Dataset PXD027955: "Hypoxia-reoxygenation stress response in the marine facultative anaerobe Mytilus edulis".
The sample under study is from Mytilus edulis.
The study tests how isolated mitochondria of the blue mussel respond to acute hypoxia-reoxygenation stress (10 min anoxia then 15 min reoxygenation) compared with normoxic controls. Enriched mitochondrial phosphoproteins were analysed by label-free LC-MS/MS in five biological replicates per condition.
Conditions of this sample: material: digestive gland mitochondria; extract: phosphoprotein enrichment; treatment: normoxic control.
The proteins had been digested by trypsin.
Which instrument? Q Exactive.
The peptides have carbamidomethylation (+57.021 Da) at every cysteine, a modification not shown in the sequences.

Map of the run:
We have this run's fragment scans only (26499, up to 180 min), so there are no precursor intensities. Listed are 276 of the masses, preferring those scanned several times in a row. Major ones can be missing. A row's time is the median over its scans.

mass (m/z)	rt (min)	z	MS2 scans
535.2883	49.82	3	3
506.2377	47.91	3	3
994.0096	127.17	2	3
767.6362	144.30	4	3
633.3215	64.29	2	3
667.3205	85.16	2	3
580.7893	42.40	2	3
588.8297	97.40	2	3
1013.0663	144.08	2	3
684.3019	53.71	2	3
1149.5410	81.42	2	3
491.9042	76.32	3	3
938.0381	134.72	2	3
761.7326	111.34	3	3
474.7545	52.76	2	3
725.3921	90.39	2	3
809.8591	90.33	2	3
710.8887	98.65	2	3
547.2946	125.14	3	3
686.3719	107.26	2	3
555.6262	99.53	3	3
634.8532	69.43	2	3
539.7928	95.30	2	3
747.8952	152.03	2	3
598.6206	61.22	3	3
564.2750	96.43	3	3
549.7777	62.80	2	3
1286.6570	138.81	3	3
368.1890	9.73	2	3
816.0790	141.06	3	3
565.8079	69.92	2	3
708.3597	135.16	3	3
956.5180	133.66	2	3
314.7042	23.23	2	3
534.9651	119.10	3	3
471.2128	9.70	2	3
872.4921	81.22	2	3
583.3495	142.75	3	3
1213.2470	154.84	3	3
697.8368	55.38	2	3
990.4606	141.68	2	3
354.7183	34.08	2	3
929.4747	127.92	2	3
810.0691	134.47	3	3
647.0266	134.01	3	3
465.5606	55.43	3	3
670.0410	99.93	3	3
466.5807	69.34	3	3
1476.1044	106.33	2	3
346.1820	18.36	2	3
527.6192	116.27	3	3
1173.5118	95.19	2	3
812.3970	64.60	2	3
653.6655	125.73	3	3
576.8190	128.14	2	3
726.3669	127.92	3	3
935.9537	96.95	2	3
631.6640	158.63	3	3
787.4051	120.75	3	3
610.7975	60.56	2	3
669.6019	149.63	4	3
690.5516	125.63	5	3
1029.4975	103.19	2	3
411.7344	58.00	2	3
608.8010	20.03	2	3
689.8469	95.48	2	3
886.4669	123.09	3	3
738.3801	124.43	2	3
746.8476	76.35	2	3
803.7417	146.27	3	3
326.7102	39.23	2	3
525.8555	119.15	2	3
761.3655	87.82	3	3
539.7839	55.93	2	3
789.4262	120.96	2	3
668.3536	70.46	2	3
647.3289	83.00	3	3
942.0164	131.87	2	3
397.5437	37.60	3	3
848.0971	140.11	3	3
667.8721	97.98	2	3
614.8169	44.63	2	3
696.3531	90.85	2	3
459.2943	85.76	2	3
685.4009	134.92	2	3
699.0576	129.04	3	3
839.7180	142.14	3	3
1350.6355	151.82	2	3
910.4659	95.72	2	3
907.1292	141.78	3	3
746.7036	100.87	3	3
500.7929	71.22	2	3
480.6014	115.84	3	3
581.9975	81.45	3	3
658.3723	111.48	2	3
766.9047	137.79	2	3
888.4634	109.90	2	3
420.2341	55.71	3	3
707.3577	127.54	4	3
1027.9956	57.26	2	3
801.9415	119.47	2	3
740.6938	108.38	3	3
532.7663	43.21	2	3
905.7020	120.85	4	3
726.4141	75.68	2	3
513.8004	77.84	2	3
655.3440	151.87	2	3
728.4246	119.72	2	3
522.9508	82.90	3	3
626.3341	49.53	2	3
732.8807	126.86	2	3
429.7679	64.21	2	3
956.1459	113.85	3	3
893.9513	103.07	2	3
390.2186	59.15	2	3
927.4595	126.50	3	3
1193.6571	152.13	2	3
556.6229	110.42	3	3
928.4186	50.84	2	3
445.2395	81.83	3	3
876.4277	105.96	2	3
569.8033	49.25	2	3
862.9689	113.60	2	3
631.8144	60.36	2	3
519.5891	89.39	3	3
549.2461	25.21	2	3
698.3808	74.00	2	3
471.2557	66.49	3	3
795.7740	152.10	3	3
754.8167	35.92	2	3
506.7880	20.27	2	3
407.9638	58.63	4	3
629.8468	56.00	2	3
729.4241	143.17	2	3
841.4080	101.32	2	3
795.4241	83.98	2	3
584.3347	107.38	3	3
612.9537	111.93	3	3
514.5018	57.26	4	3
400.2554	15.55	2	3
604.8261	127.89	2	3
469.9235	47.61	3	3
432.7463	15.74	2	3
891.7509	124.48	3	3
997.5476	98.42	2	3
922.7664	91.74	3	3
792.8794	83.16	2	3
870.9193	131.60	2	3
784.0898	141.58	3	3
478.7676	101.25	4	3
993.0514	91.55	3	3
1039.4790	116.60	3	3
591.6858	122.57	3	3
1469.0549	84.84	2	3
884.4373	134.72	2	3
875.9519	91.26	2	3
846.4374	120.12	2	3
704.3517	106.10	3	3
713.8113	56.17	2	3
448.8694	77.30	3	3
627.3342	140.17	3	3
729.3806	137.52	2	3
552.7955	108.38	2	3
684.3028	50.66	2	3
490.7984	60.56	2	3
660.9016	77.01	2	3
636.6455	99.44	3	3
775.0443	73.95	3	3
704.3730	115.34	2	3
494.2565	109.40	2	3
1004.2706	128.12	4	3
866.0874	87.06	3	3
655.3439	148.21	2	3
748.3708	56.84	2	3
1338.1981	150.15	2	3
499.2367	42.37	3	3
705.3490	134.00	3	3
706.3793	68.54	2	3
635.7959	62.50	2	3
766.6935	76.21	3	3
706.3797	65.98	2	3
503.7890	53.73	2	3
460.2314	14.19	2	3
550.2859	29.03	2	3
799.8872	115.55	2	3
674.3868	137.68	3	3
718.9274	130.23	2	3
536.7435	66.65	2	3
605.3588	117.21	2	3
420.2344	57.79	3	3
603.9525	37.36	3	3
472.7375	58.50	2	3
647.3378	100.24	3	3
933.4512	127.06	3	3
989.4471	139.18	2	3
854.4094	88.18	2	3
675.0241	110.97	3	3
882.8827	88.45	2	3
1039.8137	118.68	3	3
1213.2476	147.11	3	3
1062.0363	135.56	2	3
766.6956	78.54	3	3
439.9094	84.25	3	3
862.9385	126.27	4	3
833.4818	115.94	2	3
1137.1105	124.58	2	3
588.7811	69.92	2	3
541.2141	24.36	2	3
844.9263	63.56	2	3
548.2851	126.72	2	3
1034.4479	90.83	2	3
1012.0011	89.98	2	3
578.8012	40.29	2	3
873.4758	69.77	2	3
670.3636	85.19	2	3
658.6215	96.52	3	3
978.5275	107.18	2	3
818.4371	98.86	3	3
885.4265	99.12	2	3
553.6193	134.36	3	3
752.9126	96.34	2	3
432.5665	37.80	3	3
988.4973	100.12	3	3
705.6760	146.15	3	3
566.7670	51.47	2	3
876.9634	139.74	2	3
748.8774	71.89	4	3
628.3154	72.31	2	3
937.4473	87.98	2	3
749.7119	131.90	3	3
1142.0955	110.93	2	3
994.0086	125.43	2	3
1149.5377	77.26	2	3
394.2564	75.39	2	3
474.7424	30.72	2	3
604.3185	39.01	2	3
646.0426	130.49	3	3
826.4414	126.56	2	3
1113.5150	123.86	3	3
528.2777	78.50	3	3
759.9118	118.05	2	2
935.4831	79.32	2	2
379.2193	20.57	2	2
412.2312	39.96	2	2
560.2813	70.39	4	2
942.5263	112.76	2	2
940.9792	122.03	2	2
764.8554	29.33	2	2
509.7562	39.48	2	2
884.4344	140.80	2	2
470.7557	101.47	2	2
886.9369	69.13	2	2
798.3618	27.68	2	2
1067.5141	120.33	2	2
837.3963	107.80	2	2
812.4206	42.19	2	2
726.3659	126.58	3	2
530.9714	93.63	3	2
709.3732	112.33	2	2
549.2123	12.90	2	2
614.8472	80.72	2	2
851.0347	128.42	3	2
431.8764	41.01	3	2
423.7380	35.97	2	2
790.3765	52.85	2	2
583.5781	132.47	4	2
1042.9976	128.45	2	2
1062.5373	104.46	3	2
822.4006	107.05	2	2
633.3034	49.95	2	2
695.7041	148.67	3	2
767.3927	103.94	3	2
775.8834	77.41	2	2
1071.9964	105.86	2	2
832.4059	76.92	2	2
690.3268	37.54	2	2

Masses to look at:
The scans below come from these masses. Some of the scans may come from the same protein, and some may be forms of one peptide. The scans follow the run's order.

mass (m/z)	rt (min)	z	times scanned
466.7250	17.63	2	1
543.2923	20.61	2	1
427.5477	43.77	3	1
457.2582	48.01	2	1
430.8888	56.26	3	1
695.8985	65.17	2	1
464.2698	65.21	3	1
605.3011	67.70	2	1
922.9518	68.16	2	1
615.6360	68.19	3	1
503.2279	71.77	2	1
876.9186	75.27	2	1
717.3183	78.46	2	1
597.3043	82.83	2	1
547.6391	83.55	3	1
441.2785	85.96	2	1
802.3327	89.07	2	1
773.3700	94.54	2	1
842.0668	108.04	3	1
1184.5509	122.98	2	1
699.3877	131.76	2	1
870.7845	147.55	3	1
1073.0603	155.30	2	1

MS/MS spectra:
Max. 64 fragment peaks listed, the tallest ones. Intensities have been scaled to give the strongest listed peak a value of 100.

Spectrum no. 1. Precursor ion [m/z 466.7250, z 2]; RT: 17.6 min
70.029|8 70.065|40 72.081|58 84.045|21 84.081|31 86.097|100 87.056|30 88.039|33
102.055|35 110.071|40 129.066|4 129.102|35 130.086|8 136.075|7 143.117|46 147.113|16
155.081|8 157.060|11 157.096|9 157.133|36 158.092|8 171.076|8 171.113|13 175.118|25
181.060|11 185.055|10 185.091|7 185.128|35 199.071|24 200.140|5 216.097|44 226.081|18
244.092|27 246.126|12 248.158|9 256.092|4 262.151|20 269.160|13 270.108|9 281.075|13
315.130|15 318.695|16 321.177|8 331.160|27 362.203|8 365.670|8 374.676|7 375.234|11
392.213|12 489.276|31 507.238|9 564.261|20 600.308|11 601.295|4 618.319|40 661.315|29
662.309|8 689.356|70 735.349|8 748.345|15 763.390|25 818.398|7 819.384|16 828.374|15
Peaks accounted for:
mz,ion
86.10,immonium L/I
689.36,y6
216.10,a2
618.32,y5
102.06,immonium E
489.28,y4
87.06,a1
244.09,b2
175.12,y1
84.05,immonium E-H2O
262.15,y2
226.08,b2-H2O
315.13,b3
375.23,y3
600.31,y5-H2O
158.09,y1-NH3
818.40,y7
601.30,y5-NH3
Possible peptides:
1. NEAENISR - very strong
Protein: Alpha-1,4 glucan phosphorylase (MEDL_3812, A0A8S3PZL0)
Probable second peptide in the scan: LASPGDASSK (2+, m/z 466.74): y1 147.11, b2 185.13, y3 321.18, y4 392.21, y5 507.24, y6 564.26, y7 661.32, y8 748.35, y9 819.38

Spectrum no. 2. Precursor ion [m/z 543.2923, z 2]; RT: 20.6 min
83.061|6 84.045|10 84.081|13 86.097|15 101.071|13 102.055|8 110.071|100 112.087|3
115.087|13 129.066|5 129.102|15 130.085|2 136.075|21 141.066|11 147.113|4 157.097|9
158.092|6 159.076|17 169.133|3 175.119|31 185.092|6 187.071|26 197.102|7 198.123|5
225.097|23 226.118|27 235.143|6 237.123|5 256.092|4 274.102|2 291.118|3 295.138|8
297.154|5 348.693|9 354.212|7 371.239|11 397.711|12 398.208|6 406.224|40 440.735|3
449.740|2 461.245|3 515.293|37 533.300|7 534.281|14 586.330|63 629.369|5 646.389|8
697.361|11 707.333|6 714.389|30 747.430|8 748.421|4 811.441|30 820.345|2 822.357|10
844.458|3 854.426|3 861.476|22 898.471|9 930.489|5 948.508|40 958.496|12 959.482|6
Peaks accounted for:
mz,ion
110.07,immonium H
948.51,y9
515.29,y5-H2O
175.12,y1
225.10,b2
861.48,y8
86.10,immonium L/I
534.28,precursor-H2O^2
747.43,y7
646.39,y6
197.10,a2
533.30,y5
158.09,y1-NH3
930.49,y9-H2O
112.09,immonium R-NH3
844.46,y8-NH3
Possible peptides:
1. HSNTLASSLR - strong
Protein: ADGRL1 (MEDL_64765, A0A8S3V5U5)

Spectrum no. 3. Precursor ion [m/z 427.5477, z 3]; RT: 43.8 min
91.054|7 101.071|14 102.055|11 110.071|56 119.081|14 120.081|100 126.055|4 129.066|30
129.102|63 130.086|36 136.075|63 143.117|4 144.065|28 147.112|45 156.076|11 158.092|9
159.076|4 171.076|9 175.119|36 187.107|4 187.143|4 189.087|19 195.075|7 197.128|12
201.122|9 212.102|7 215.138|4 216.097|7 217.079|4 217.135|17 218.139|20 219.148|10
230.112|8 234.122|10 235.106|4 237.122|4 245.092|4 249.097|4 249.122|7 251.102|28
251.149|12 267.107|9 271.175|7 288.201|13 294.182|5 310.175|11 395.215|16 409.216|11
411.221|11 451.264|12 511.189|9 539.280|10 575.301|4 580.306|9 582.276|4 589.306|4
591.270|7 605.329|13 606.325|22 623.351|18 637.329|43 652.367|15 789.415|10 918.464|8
Peaks accounted for:
mz,ion
120.08,immonium F
129.10,y1-H2O
136.08,immonium Y
110.07,immonium H
147.11,y1
130.09,y1-NH3
395.22,y6^2
652.37,y5
101.07,immonium Q
102.06,immonium E
411.22,y3
310.18,y2
789.42,y6
539.28,y4
918.46,y7
216.10,b2
Possible peptides:
1. TNFEHLQTYK - very strong
Protein: GPR158/179 extracellular domain-containing protein (MEDL_55765, A0A8S3UBG0)

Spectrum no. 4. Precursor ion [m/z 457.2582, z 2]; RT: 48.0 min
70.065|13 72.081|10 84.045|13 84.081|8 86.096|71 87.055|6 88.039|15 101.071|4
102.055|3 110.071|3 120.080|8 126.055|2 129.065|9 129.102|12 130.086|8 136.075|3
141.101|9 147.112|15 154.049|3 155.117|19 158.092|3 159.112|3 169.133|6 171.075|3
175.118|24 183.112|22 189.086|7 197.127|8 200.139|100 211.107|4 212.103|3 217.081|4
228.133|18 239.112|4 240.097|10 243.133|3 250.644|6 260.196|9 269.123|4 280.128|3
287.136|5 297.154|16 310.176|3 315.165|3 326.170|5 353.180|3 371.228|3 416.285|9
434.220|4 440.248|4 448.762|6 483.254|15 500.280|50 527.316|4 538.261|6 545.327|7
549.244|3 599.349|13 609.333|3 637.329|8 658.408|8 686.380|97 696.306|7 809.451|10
Peaks accounted for:
mz,ion
200.14,a2
686.38,y6
86.10,immonium L/I
500.28,y4
175.12,y1
228.13,b2
297.15,b3-H2O
483.25,y4-NH3
70.07,immonium P
84.05,immonium E-H2O
599.35,y5
72.08,immonium V
197.13,internal VP
250.64,y4^2
87.06,a1
169.13,internal VP-CO
326.17,internal PVE
287.14,y2-NH3
211.11,b2-NH3
158.09,y1-NH3
315.17,b3
102.06,immonium E
Possible peptides:
1. NISVPVER - very strong
Protein: Peroxisomal membrane protein PEX16 (MEDL_2328, A0A8S3PVE6)

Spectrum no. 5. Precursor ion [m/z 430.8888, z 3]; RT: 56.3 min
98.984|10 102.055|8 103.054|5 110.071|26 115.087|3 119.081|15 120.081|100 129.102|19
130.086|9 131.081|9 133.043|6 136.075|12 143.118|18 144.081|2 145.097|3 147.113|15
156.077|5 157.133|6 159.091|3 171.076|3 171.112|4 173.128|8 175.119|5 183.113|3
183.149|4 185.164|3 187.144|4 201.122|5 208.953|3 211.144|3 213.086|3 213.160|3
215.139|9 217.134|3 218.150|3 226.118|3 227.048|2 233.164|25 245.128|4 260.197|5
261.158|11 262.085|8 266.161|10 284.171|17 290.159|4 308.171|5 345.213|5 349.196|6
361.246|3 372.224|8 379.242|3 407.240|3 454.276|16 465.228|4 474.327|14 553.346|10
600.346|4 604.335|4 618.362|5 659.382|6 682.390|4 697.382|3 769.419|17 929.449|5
Peaks accounted for:
mz,ion
120.08,immonium F
110.07,immonium H
233.16,a2
129.10,y1-H2O
143.12,internal GL-CO
284.17,y2
769.42,y7
454.28,y4
147.11,y1
261.16,b2
553.35,y5
266.16,y2-H2O
130.09,y1-NH3
215.14,internal LT
102.06,immonium E
262.09,internal TC
133.04,immonium C(cam)
308.17,internal GLH
929.45,y8
187.14,internal LT-CO
682.39,y6
465.23,y8^2
171.11,internal GL
407.24,internal VGLH
379.24,y3-H2O
Possible peptides:
1. FLTCSEVGLHK - very strong
Protein: Transmembrane protein 135 N-terminal domain-containing protein (MEDL_44303, A0A8S3TDJ6)

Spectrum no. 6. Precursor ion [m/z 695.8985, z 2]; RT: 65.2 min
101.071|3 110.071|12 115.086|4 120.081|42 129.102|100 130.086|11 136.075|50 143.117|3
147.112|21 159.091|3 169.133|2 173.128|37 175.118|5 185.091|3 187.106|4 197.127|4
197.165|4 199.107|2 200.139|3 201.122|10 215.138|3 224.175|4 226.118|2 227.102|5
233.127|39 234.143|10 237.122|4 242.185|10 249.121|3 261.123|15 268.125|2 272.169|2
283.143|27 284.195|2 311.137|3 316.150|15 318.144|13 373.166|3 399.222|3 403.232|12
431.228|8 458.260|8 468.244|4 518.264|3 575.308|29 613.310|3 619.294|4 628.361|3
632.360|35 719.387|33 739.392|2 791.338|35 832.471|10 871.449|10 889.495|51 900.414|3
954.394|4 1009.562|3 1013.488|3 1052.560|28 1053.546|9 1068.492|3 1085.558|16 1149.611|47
Peaks accounted for:
mz,ion
129.10,y1-H2O
889.50,y9
136.08,immonium Y
1149.61,y11
632.36,y6
719.39,y7
575.31,y11^2
1052.56,y10
147.11,y1
318.14,internal PYG
130.09,y1-NH3
832.47,y8
242.19,b2
234.14,y2
431.23,internal LPYG
224.18,b2-H2O
399.22,internal ISPT
518.26,y10-NH3^2
Possible peptides:
1. KLPYGISPTSLSK - very strong
Protein: Peroxisomal membrane protein PEX16 (MEDL_2328, A0A8S3PVE6)

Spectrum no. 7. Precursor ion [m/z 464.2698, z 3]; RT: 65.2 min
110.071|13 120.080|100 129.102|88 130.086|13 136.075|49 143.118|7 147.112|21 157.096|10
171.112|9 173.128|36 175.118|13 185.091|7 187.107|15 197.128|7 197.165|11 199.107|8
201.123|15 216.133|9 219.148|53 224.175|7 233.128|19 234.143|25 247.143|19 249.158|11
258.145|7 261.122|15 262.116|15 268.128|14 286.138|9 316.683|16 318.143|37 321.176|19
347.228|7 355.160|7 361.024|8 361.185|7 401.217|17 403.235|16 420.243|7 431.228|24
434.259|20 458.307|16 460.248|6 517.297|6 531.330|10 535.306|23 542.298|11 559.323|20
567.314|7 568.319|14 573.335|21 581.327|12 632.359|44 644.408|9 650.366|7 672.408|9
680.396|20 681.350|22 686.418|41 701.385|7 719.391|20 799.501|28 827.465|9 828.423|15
The same neutral mass as scan 6, at another charge and at about the same time. The peaks in common include that scan's y1, y2, y6 and y7.
Peaks accounted for:
mz,ion
129.10,y1-H2O
136.08,immonium Y
632.36,y6
318.14,internal PYG
234.14,y2
431.23,internal LPYG
535.31,y5
147.11,y1
719.39,y7
559.32,b5
434.26,y4
316.68,y6^2
268.13,internal SPT-H2O
130.09,y1-NH3
542.30,b5-NH3
531.33,a5
286.14,internal SPT
644.41,a6
672.41,b6
216.13,y2-H2O
347.23,y3
224.18,b2-H2O
258.15,internal GIS
701.39,y7-H2O
517.30,y5-H2O
Possible peptides:
1. KLPYGISPTSLSK - very strong
Protein: Peroxisomal membrane protein PEX16 (MEDL_2328, A0A8S3PVE6)
Probable second peptide in the scan: VFNFVSSK (2+, m/z 464.25): b2 247.14, y3 321.18, b3 361.19, y4 420.24, y5 567.31, y6 681.35, y7 828.42

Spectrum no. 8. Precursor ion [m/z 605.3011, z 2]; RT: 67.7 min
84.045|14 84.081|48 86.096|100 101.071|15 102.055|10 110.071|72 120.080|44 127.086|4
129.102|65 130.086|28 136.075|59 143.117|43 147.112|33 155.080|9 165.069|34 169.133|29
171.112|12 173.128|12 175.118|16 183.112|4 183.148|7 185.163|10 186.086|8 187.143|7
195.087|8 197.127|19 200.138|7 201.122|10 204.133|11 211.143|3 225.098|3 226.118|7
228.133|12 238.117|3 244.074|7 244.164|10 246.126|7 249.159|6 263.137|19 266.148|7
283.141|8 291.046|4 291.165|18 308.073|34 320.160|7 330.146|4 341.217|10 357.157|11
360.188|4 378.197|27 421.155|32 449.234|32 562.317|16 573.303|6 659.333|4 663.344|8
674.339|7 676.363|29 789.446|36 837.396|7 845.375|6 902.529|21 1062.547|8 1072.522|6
Peaks accounted for:
mz,ion
86.10,immonium L/I
129.10,y1-H2O
84.08,immonium K-NH3
789.45,y8
308.07,b2
147.11,y1
421.16,b3
449.23,y5
676.36,y7
130.09,y1-NH3
378.20,y4
902.53,y9
291.17,y3
562.32,y6
357.16,b3-CH4SO
204.13,y2
341.22,internal LLN
244.07,b2-CH4SO
573.30,precursor-CH4SO^2
659.33,y7-NH3
360.19,y4-H2O
Possible peptides:
1. M[+15.9949]CLLNIASSGK - very strong
Protein: Alpha-1,4 glucan phosphorylase (MEDL_3812, A0A8S3PZL0)

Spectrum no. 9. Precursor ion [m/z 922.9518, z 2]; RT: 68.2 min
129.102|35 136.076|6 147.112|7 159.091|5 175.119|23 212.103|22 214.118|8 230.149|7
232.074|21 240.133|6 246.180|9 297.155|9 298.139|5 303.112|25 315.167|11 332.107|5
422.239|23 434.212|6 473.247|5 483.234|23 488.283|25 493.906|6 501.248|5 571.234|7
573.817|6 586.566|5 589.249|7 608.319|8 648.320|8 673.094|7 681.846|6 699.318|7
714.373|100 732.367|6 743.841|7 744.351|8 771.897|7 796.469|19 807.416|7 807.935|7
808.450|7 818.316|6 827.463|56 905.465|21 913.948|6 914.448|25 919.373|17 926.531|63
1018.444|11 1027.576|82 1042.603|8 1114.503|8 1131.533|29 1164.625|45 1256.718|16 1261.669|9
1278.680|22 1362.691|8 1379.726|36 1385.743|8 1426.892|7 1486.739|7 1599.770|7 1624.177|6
Peaks accounted for:
mz,ion
714.37,y6
1027.58,y9
926.53,y8
827.46,y7
1164.63,y10
1379.73,y12
1131.53,b10
488.28,y4
303.11,b3
175.12,y1
1278.68,y11
232.07,b2
919.37,b8
1018.44,b9
1114.50,b10-NH3
1362.69,y12-NH3
771.90,y13^2
807.42,y14^2
913.95,precursor-H2O^2
573.82,y10-H2O^2
136.08,immonium Y
818.32,b7
298.14,internal PEA
Possible peptides:
1. ACAYTNHTVLPEALER - very strong
Protein: Alpha-1,4 glucan phosphorylase (MEDL_3812, A0A8S3PZL0)
Probable second peptide in the scan: DDTKEDVFVHQTAIVK (2+, m/z 922.98): y1 147.11, y2 246.18, b3 332.11, b5 589.25, y7 796.47, y9 1042.60, y12 1385.74, b14 1599.77

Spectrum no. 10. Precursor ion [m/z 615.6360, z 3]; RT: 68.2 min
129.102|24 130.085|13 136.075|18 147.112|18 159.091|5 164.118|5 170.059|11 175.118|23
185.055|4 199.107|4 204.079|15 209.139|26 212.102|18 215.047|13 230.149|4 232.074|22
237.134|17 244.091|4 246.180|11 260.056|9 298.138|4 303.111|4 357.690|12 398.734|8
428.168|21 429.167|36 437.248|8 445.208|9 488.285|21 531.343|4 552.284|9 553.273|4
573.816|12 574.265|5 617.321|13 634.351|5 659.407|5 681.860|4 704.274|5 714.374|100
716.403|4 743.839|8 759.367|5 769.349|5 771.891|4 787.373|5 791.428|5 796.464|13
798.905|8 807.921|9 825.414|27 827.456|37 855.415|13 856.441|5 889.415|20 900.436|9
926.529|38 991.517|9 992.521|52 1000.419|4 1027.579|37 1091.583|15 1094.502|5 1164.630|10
Same neutral mass as scan 9, at another charge and at about the same time. Shared peaks include scan 9's y1, y4, y6, y7, y8, y9, y10 and y13^2.
Peaks accounted for:
mz,ion
714.37,y6
926.53,y8
1027.58,y9
827.46,y7
175.12,y1
232.07,b2
488.29,y4
136.08,immonium Y
204.08,a2
617.32,y5
357.69,y6^2
573.82,y10-H2O^2
1164.63,y10
798.91,y14-NH3^2
298.14,internal PEA
303.11,b3
1000.42,b9-H2O
771.89,y13^2
Possible peptides:
1. ACAYTNHTVLPEALER - very strong
Protein: Alpha-1,4 glucan phosphorylase (MEDL_3812, A0A8S3PZL0)

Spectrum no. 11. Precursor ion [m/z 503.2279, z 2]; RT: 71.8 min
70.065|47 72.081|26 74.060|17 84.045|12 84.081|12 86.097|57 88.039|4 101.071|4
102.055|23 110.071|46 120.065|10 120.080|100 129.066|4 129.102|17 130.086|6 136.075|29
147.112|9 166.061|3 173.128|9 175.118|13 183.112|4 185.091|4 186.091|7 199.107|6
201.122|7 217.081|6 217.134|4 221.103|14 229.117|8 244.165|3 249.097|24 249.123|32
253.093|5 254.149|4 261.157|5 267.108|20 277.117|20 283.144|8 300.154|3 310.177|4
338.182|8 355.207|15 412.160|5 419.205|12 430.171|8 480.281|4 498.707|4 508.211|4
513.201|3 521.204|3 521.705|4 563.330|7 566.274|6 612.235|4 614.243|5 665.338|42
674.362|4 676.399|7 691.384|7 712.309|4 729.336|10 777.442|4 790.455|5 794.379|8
Peaks accounted for:
mz,ion
120.08,immonium F
70.07,immonium P
665.34,y5-CH4SO
249.12,a2
136.08,immonium Y
102.06,immonium E
277.12,b2
355.21,y3-CH4SO
175.12,y1
419.21,y3
84.05,immonium E-H2O
729.34,y5
794.38,y6-CH4SO
566.27,y4
712.31,y5-NH3
Possible peptides:
1. FEYFPM[+15.9949]R - very strong
Protein: GPR158/179 extracellular domain-containing protein (MEDL_55765, A0A8S3UBG0)

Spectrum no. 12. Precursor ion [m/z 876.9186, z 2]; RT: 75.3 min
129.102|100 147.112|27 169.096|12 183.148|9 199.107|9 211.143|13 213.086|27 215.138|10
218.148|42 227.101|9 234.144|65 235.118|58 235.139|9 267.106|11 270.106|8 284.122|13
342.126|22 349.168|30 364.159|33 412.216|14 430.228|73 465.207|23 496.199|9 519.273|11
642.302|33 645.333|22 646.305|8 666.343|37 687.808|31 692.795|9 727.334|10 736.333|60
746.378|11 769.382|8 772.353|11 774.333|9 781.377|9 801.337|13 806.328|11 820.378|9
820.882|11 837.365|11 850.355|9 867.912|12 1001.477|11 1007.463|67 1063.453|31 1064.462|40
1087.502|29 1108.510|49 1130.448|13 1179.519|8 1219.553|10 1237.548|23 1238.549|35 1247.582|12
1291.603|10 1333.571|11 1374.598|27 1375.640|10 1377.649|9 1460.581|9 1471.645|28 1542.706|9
Peaks accounted for:
mz,ion
129.10,y1-H2O
1007.46,y9
234.14,y2
736.33,y13^2
235.12,internal PH
1108.51,y10
666.34,y6
364.16,internal PHE
687.81,y12^2
349.17,y3
1087.50,b10
1471.65,y13
1374.60,y12
147.11,y1
465.21,internal PHET
1237.55,y11
645.33,b6
342.13,internal PED
211.14,b2
867.91,precursor-H2O^2
169.10,internal PA
746.38,b7
267.11,internal HE
519.27,y5
820.88,y15^2 M+1
727.33,y13-H2O^2
1291.60,b12
1219.55,y11-H2O
227.10,internal PE
820.38,y15^2
199.11,internal TP
183.15,a2
781.38,y7
1542.71,y14
646.31,b12^2
Possible peptides:
1. LPAPHETPEDFGLDSK - strong
Protein: Alpha-1,4 glucan phosphorylase (MEDL_3812, A0A8S3PZL0)

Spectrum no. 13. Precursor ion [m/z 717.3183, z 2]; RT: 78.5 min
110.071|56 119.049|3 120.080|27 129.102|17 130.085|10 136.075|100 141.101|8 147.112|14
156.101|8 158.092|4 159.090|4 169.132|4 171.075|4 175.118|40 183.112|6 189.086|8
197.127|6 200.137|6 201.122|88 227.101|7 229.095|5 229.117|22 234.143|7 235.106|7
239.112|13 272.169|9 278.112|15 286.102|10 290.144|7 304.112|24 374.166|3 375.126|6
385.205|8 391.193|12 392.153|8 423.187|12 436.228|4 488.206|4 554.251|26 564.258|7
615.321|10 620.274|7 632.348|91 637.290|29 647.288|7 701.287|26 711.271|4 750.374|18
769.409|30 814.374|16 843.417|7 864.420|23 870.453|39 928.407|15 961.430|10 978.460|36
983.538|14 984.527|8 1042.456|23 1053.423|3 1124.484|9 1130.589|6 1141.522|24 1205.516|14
Peaks accounted for:
mz,ion
136.08,immonium Y
201.12,a2
175.12,y1
978.46,y8-CH4SO
637.29,y5-CH4SO
701.29,y5
554.25,y4
1141.52,y9-CH4SO
1042.46,y8
864.42,y7-CH4SO
229.12,b2
750.37,y6-CH4SO
814.37,y6
928.41,y7
1205.52,y9
391.19,y3
392.15,internal YNN
290.14,y2
488.21,b4-H2O
158.09,y1-NH3
374.17,b3-H2O
Possible peptides:
1. DIYNNIM[+15.9949]YTDR - very strong
Protein: Alpha-1,4 glucan phosphorylase (MEDL_3812, A0A8S3PZL0)

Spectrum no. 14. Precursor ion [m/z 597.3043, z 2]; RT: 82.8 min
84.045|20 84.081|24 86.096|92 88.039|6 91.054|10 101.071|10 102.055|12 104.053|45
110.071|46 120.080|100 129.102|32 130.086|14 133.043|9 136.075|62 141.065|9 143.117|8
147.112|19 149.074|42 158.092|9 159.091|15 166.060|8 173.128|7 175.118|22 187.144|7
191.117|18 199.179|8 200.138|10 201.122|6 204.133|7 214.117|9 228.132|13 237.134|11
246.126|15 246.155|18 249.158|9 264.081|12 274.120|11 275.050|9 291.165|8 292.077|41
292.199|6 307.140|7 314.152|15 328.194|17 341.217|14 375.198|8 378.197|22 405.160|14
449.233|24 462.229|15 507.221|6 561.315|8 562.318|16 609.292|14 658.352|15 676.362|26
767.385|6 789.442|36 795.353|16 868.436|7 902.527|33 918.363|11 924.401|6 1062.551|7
Compared with scan 8, this peptide measures about 15.99 Da lighter. Shared peaks include that scan's y2, y3, y4, y5, y6, y7, y8 and y9. Shifted by that mass: that scan's b2 to 292.08, b3 to 405.16.
Peaks accounted for:
mz,ion
86.10,immonium L/I
104.05,immonium M
292.08,b2
789.44,y8
902.53,y9
129.10,y1-H2O
676.36,y7
449.23,y5
84.08,immonium K-NH3
378.20,y4
147.11,y1
562.32,y6
658.35,y7-H2O
405.16,b3
130.09,y1-NH3
341.22,internal LLN
264.08,a2
133.04,immonium C(cam)
291.17,y3
204.13,y2
1062.55,y10
Possible peptides:
1. MCLLNIASSGK - very strong
Protein: Alpha-1,4 glucan phosphorylase (MEDL_3812, A0A8S3PZL0)

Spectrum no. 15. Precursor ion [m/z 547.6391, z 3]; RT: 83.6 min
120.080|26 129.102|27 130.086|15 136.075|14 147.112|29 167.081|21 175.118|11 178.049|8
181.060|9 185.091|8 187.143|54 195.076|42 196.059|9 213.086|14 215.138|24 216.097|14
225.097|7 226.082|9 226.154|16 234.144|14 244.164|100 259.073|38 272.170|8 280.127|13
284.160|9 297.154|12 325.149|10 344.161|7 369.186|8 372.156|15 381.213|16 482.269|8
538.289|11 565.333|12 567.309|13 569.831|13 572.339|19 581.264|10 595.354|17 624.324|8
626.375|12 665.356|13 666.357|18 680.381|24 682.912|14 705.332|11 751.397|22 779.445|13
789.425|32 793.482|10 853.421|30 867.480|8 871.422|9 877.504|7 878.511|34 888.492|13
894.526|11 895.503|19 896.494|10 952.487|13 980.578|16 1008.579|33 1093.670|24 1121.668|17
Peaks accounted for:
mz,ion
244.16,y2
259.07,b2-H2O
853.42,b7-H2O
147.11,y1
129.10,y1-H2O
572.34,y5
595.35,b5-CH4SO
226.15,y2-H2O
130.09,y1-NH3
372.16,b3-H2O
213.09,b2-CH4SO
682.91,y12^2
569.83,y10^2
952.49,b8-H2O
626.38,y11^2
871.42,b7
867.48,y8-H2O
369.19,internal RPD
482.27,internal LRPD
Possible peptides:
1. EM[+15.9949]LLRPDVVSQIPK - very strong
Protein: GPR158/179 extracellular domain-containing protein (MEDL_55765, A0A8S3UBG0)

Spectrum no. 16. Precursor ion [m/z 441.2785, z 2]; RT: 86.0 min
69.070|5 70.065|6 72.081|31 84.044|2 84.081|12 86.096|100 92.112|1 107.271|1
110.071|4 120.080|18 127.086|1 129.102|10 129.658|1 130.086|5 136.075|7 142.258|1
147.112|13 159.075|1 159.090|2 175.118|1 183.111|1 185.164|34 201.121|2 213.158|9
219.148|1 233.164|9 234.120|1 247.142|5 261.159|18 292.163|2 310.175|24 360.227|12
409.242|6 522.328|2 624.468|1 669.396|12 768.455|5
Peaks accounted for:
mz,ion
86.10,immonium L/I
185.16,a2
72.08,immonium V
310.18,y2
120.08,immonium F
261.16,internal FL
147.11,y1
360.23,b3
669.40,y5
84.08,immonium K-NH3
129.10,y1-H2O
233.16,internal FL-CO
213.16,b2
136.08,immonium Y
409.24,y3
247.14,internal VF
768.46,y6
130.09,y1-NH3
292.16,y2-H2O
522.33,y4
219.15,internal VF-CO
Possible peptides:
1. IVFLVYK - very strong
Protein: ADGRL1 (MEDL_64765, A0A8S3V5U5)

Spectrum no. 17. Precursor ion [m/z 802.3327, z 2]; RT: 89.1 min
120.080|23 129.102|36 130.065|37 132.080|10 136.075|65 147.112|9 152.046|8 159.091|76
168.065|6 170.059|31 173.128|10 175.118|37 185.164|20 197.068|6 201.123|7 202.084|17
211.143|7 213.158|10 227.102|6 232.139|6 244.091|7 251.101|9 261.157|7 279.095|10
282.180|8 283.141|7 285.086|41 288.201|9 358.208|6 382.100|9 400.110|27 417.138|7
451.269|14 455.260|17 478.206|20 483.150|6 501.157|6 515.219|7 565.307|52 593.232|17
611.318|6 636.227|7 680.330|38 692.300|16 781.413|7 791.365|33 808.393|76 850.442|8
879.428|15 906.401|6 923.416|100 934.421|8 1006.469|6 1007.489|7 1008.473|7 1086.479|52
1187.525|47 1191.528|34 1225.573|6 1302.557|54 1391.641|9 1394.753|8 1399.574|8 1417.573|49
Peaks accounted for:
mz,ion
923.42,y7
808.39,y6
159.09,immonium W
136.08,immonium Y
1302.56,y10
565.31,y4
1086.48,y8
1417.57,y11
1187.53,y9
680.33,y5
175.12,y1
791.37,y6-NH3
451.27,y3
279.10,internal YD
251.10,internal YD-CO
288.20,y2
1399.57,y11-H2O
244.09,internal DQ
417.14,b3
906.40,y7-NH3
Possible peptides:
1. WDDTYDQDNYLR - very strong
Protein: GPR158/179 extracellular domain-containing protein (MEDL_55765, A0A8S3UBG0)

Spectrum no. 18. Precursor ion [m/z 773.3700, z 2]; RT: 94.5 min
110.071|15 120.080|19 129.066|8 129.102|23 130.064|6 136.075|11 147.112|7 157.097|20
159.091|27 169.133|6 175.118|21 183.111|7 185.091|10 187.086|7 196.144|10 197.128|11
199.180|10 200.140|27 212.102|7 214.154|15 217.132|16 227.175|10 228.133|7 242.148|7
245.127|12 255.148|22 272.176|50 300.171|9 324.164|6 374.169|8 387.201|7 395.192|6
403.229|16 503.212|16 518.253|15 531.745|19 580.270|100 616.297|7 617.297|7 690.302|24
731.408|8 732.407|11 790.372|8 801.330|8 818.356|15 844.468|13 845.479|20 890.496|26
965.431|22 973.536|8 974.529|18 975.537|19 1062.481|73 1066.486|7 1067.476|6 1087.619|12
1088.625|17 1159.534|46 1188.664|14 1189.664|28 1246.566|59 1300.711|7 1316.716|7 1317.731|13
Peaks accounted for:
mz,ion
580.27,y10^2
1062.48,y9
1246.57,y11
272.18,a2
1159.53,y10
159.09,immonium W
690.30,y6
965.43,y8
175.12,y1
157.10,internal SP-CO
120.08,immonium F
531.75,y9^2
403.23,y3
217.13,internal PF-CO
818.36,y7
518.25,y4
245.13,internal PF
185.09,internal SP
300.17,b2
801.33,y7-NH3
387.20,b3
Possible peptides:
1. WISPPFQGDDVER - very strong
Protein: GPR158/179 extracellular domain-containing protein (MEDL_55765, A0A8S3UBG0)

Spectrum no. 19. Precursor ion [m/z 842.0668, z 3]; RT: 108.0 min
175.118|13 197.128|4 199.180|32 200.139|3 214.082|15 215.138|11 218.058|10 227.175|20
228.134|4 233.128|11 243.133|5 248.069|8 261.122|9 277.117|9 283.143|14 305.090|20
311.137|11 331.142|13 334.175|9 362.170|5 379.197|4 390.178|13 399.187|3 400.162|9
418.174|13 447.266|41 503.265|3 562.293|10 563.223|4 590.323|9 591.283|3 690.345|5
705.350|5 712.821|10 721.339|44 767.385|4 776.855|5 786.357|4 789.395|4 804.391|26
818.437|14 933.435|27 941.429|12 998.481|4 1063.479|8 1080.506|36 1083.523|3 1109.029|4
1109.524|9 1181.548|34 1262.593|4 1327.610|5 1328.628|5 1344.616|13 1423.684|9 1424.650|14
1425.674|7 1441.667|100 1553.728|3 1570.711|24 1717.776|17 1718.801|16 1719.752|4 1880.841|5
Peaks accounted for:
mz,ion
1441.67,y12
721.34,y12^2
447.27,y4
1080.51,y9
1181.55,y10
199.18,a2
933.44,y8
804.39,y7
1570.71,y13
227.18,b2
305.09,internal SCG
1717.78,y14
283.14,internal YF-CO
1424.65,y12-NH3
1344.62,y11
331.14,internal CGL
175.12,y1
418.17,internal LSCG
233.13,internal PY-CO
311.14,internal YF
562.29,y5
712.82,y12-NH3^2
218.06,internal CG
277.12,internal FE
334.18,internal GLY
261.12,internal PY
1063.48,y9-NH3
248.07,internal SC
690.35,y6
362.17,internal PYT
776.86,y13-H2O^2
1880.84,y15
789.40,b7-H2O
1262.59,precursor^2
591.28,y10^2
1083.52,b9
Possible peptides:
1. ILSCGLYFEPYTFENQDGSKR - very strong
Protein: GPR158/179 extracellular domain-containing protein (MEDL_55765, A0A8S3UBG0)

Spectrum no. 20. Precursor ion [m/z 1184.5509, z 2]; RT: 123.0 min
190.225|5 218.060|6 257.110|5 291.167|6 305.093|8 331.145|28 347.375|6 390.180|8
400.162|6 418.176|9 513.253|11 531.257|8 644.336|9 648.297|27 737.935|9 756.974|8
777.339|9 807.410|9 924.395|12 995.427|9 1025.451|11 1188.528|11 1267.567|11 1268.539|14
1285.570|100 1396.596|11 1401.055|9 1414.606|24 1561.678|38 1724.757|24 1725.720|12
Compared with scan 19, the neutral mass is about 156.09 Da lighter. Moved by the same mass: scan 19's y4 to 291.17 (y3 here), y7 to 648.30 (y6 here), y8 to 777.34 (y7 here), y9 to 924.40 (y8 here), y10 to 1025.45 (y9 here).
Peaks accounted for:
mz,ion
1285.57,y11
1561.68,y13
331.15,internal CGL
648.30,y6
1414.61,y12
1724.76,y14
1268.54,y11-NH3
924.40,y8
1025.45,y9
1188.53,y10
1396.60,y12-H2O
1267.57,y11-H2O
513.25,b5-H2O
644.34,b6
777.34,y7
418.18,internal LSCG
807.41,b7
305.09,internal SCG
531.26,b5
218.06,internal CG
291.17,y3
Possible peptides:
1. ILSCGLYFEPYTFENQDGSK - strong
Protein: GPR158/179 extracellular domain-containing protein (MEDL_55765, A0A8S3UBG0)

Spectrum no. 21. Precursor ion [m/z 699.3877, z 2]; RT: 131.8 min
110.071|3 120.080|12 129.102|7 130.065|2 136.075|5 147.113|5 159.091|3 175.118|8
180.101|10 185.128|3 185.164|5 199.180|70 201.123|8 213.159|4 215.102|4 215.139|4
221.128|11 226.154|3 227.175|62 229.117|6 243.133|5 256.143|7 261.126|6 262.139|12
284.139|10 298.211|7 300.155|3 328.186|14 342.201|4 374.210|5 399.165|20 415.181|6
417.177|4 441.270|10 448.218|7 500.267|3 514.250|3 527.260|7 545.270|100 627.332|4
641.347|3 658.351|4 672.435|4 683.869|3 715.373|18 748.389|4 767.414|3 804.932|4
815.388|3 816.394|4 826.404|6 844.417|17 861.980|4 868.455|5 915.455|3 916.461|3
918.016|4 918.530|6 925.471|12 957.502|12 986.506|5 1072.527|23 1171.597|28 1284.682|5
Peaks accounted for:
mz,ion
545.27,y4
199.18,a2
227.18,b2
1171.60,y10
1072.53,y9
399.17,internal PWD
715.37,y6
844.42,y7
328.19,internal LVD
957.50,y8
262.14,y2
441.27,b4
284.14,internal PW
201.12,internal DI-CO
256.14,internal PW-CO
448.22,y3
527.26,y4-H2O
129.10,y1-H2O
415.18,internal DIEG
826.40,y7-H2O
229.12,internal DI
185.16,internal LV-CO
147.11,y1
243.13,internal IE
1284.68,y11
658.35,y5
215.14,internal IE-CO
215.10,internal VD
213.16,internal LV
300.16,internal IEG
159.09,immonium W
Possible peptides:
1. ILVDIEGLPWDK - very strong
Protein: Alpha-1,4 glucan phosphorylase (MEDL_3812, A0A8S3PZL0)

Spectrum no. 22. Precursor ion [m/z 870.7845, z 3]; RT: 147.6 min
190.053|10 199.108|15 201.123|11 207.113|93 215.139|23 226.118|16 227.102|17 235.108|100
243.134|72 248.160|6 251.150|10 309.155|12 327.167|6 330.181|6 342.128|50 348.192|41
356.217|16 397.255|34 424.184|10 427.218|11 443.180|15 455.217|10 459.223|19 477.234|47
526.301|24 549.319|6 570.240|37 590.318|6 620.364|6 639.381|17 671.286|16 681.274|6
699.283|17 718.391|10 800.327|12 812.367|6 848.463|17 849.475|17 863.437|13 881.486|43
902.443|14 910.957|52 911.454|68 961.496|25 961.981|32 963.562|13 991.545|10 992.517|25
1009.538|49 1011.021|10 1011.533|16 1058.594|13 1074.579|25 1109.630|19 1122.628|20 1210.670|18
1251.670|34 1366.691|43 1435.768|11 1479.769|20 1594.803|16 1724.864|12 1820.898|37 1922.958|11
Peaks accounted for:
mz,ion
235.11,b2
207.11,a2
243.13,internal LE
911.45,y15^2 M+1
910.96,y15^2
342.13,internal PED
1009.54,y8
477.23,b4
881.49,y7
1366.69,y11
348.19,b3
570.24,internal PEDLD
1820.90,y15
1251.67,y10
397.26,y3
992.52,y8-NH3
526.30,y4
215.14,internal LE-CO
1479.77,y12
1122.63,y9
459.22,b4-H2O
227.10,internal PE
699.28,internal PEDLDE
639.38,y5
1594.80,y13
356.22,internal LEI
443.18,internal TPED
199.11,internal TP
902.44,y15-NH3^2
201.12,internal VT
427.22,internal VTPE
991.55,y8-H2O
251.15,internal HL
455.22,internal PEDL
1011.02,y17^2
590.32,b5
330.18,b3-H2O
Possible peptides:
1. SFLEIVTPEDLDEIQNQIEHLK - very strong
Protein: Uncharacterized protein (MEDL_44952, A0A8S3TFD8)

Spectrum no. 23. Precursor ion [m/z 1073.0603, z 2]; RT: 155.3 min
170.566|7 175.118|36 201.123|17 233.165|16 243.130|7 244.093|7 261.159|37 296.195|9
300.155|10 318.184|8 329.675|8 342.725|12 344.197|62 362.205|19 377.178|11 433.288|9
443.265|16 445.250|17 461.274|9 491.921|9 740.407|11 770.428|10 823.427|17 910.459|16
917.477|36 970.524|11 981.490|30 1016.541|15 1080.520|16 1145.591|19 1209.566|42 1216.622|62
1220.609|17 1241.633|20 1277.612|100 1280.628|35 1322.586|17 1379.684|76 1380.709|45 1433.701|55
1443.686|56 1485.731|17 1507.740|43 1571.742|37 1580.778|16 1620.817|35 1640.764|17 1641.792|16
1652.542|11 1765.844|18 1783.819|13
Peaks accounted for:
mz,ion
1379.68,y12-CH4SO
344.20,b3-H2O
1216.62,y11-CH4SO
1443.69,y12
1507.74,y13-CH4SO
261.16,b2
1571.74,y13
917.48,y8-CH4SO
175.12,y1
1280.63,y11
981.49,y8
362.21,b3
1145.59,y10-CH4SO
445.25,y4
233.17,a2
443.27,b4-H2O
300.16,internal AEV
461.27,b4
Possible peptides:
1. FLTVLQYAEVFLEM[+15.9949]AAQR - very strong
Protein: Peroxisomal membrane protein PEX16 (MEDL_2328, A0A8S3PVE6)

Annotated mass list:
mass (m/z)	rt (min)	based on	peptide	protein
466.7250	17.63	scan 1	NEAENISR	Alpha-1,4 glucan phosphorylase (A0A8S3PZL0)
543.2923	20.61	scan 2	HSNTLASSLR	ADGRL1 (A0A8S3V5U5)
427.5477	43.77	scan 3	TNFEHLQTYK	GPR158/179 extracellular domain-containing protein (A0A8S3UBG0)
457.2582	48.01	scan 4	NISVPVER	Peroxisomal membrane protein PEX16 (A0A8S3PVE6)
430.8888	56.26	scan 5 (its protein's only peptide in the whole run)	FLTCSEVGLHK	Transmembrane protein 135 N-terminal domain-containing protein (A0A8S3TDJ6) (rests on one peptide)
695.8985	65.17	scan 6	KLPYGISPTSLSK	Peroxisomal membrane protein PEX16 (A0A8S3PVE6)
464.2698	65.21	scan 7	KLPYGISPTSLSK	Peroxisomal membrane protein PEX16 (A0A8S3PVE6)
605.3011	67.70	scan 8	M[+15.9949]CLLNIASSGK	Alpha-1,4 glucan phosphorylase (A0A8S3PZL0)
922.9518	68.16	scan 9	ACAYTNHTVLPEALER	Alpha-1,4 glucan phosphorylase (A0A8S3PZL0)
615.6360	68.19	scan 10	ACAYTNHTVLPEALER	Alpha-1,4 glucan phosphorylase (A0A8S3PZL0)
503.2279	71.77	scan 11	FEYFPM[+15.9949]R	GPR158/179 extracellular domain-containing protein (A0A8S3UBG0)
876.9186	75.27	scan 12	LPAPHETPEDFGLDSK	Alpha-1,4 glucan phosphorylase (A0A8S3PZL0)
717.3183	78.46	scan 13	DIYNNIM[+15.9949]YTDR	Alpha-1,4 glucan phosphorylase (A0A8S3PZL0)
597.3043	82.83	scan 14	MCLLNIASSGK	Alpha-1,4 glucan phosphorylase (A0A8S3PZL0)
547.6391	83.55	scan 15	EM[+15.9949]LLRPDVVSQIPK	GPR158/179 extracellular domain-containing protein (A0A8S3UBG0)
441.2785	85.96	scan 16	IVFLVYK	ADGRL1 (A0A8S3V5U5)
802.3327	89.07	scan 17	WDDTYDQDNYLR	GPR158/179 extracellular domain-containing protein (A0A8S3UBG0)
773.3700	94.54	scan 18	WISPPFQGDDVER	GPR158/179 extracellular domain-containing protein (A0A8S3UBG0)
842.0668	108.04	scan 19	ILSCGLYFEPYTFENQDGSKR	GPR158/179 extracellular domain-containing protein (A0A8S3UBG0)
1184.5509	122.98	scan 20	ILSCGLYFEPYTFENQDGSK	GPR158/179 extracellular domain-containing protein (A0A8S3UBG0)
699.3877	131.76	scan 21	ILVDIEGLPWDK	Alpha-1,4 glucan phosphorylase (A0A8S3PZL0)
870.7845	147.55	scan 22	SFLEIVTPEDLDEIQNQIEHLK	Uncharacterized protein (A0A8S3TFD8)
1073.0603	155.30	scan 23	FLTVLQYAEVFLEM[+15.9949]AAQR	Peroxisomal membrane protein PEX16 (A0A8S3PVE6)

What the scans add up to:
- Scans 1, 8, 9, 10, 12, 13, 14 and 21: 6 peptides of Alpha-1,4 glucan phosphorylase (MEDL_3812, A0A8S3PZL0). These scans cover residues 251-258, 343-354, 362-377, 751-761, 791-801 and 825-840 of its 844 residues.
- Scans 2 and 16: 2 peptides of ADGRL1 (MEDL_64765, A0A8S3V5U5). These scans cover residues 543-549 and 853-862 of its 1273 residues.
- Scans 3, 11, 15, 17, 18, 19 and 20: 7 peptides of GPR158/179 extracellular domain-containing protein (MEDL_55765, A0A8S3UBG0). These scans cover residues 28-41, 144-155, 356-368, 586-606, 647-656 and 673-679 of its 850 residues.
- Scans 4, 6, 7 and 23: 3 peptides of Peroxisomal membrane protein PEX16 (MEDL_2328, A0A8S3PVE6). These scans cover residues 79-86, 90-107 and 220-232 of its 354 residues.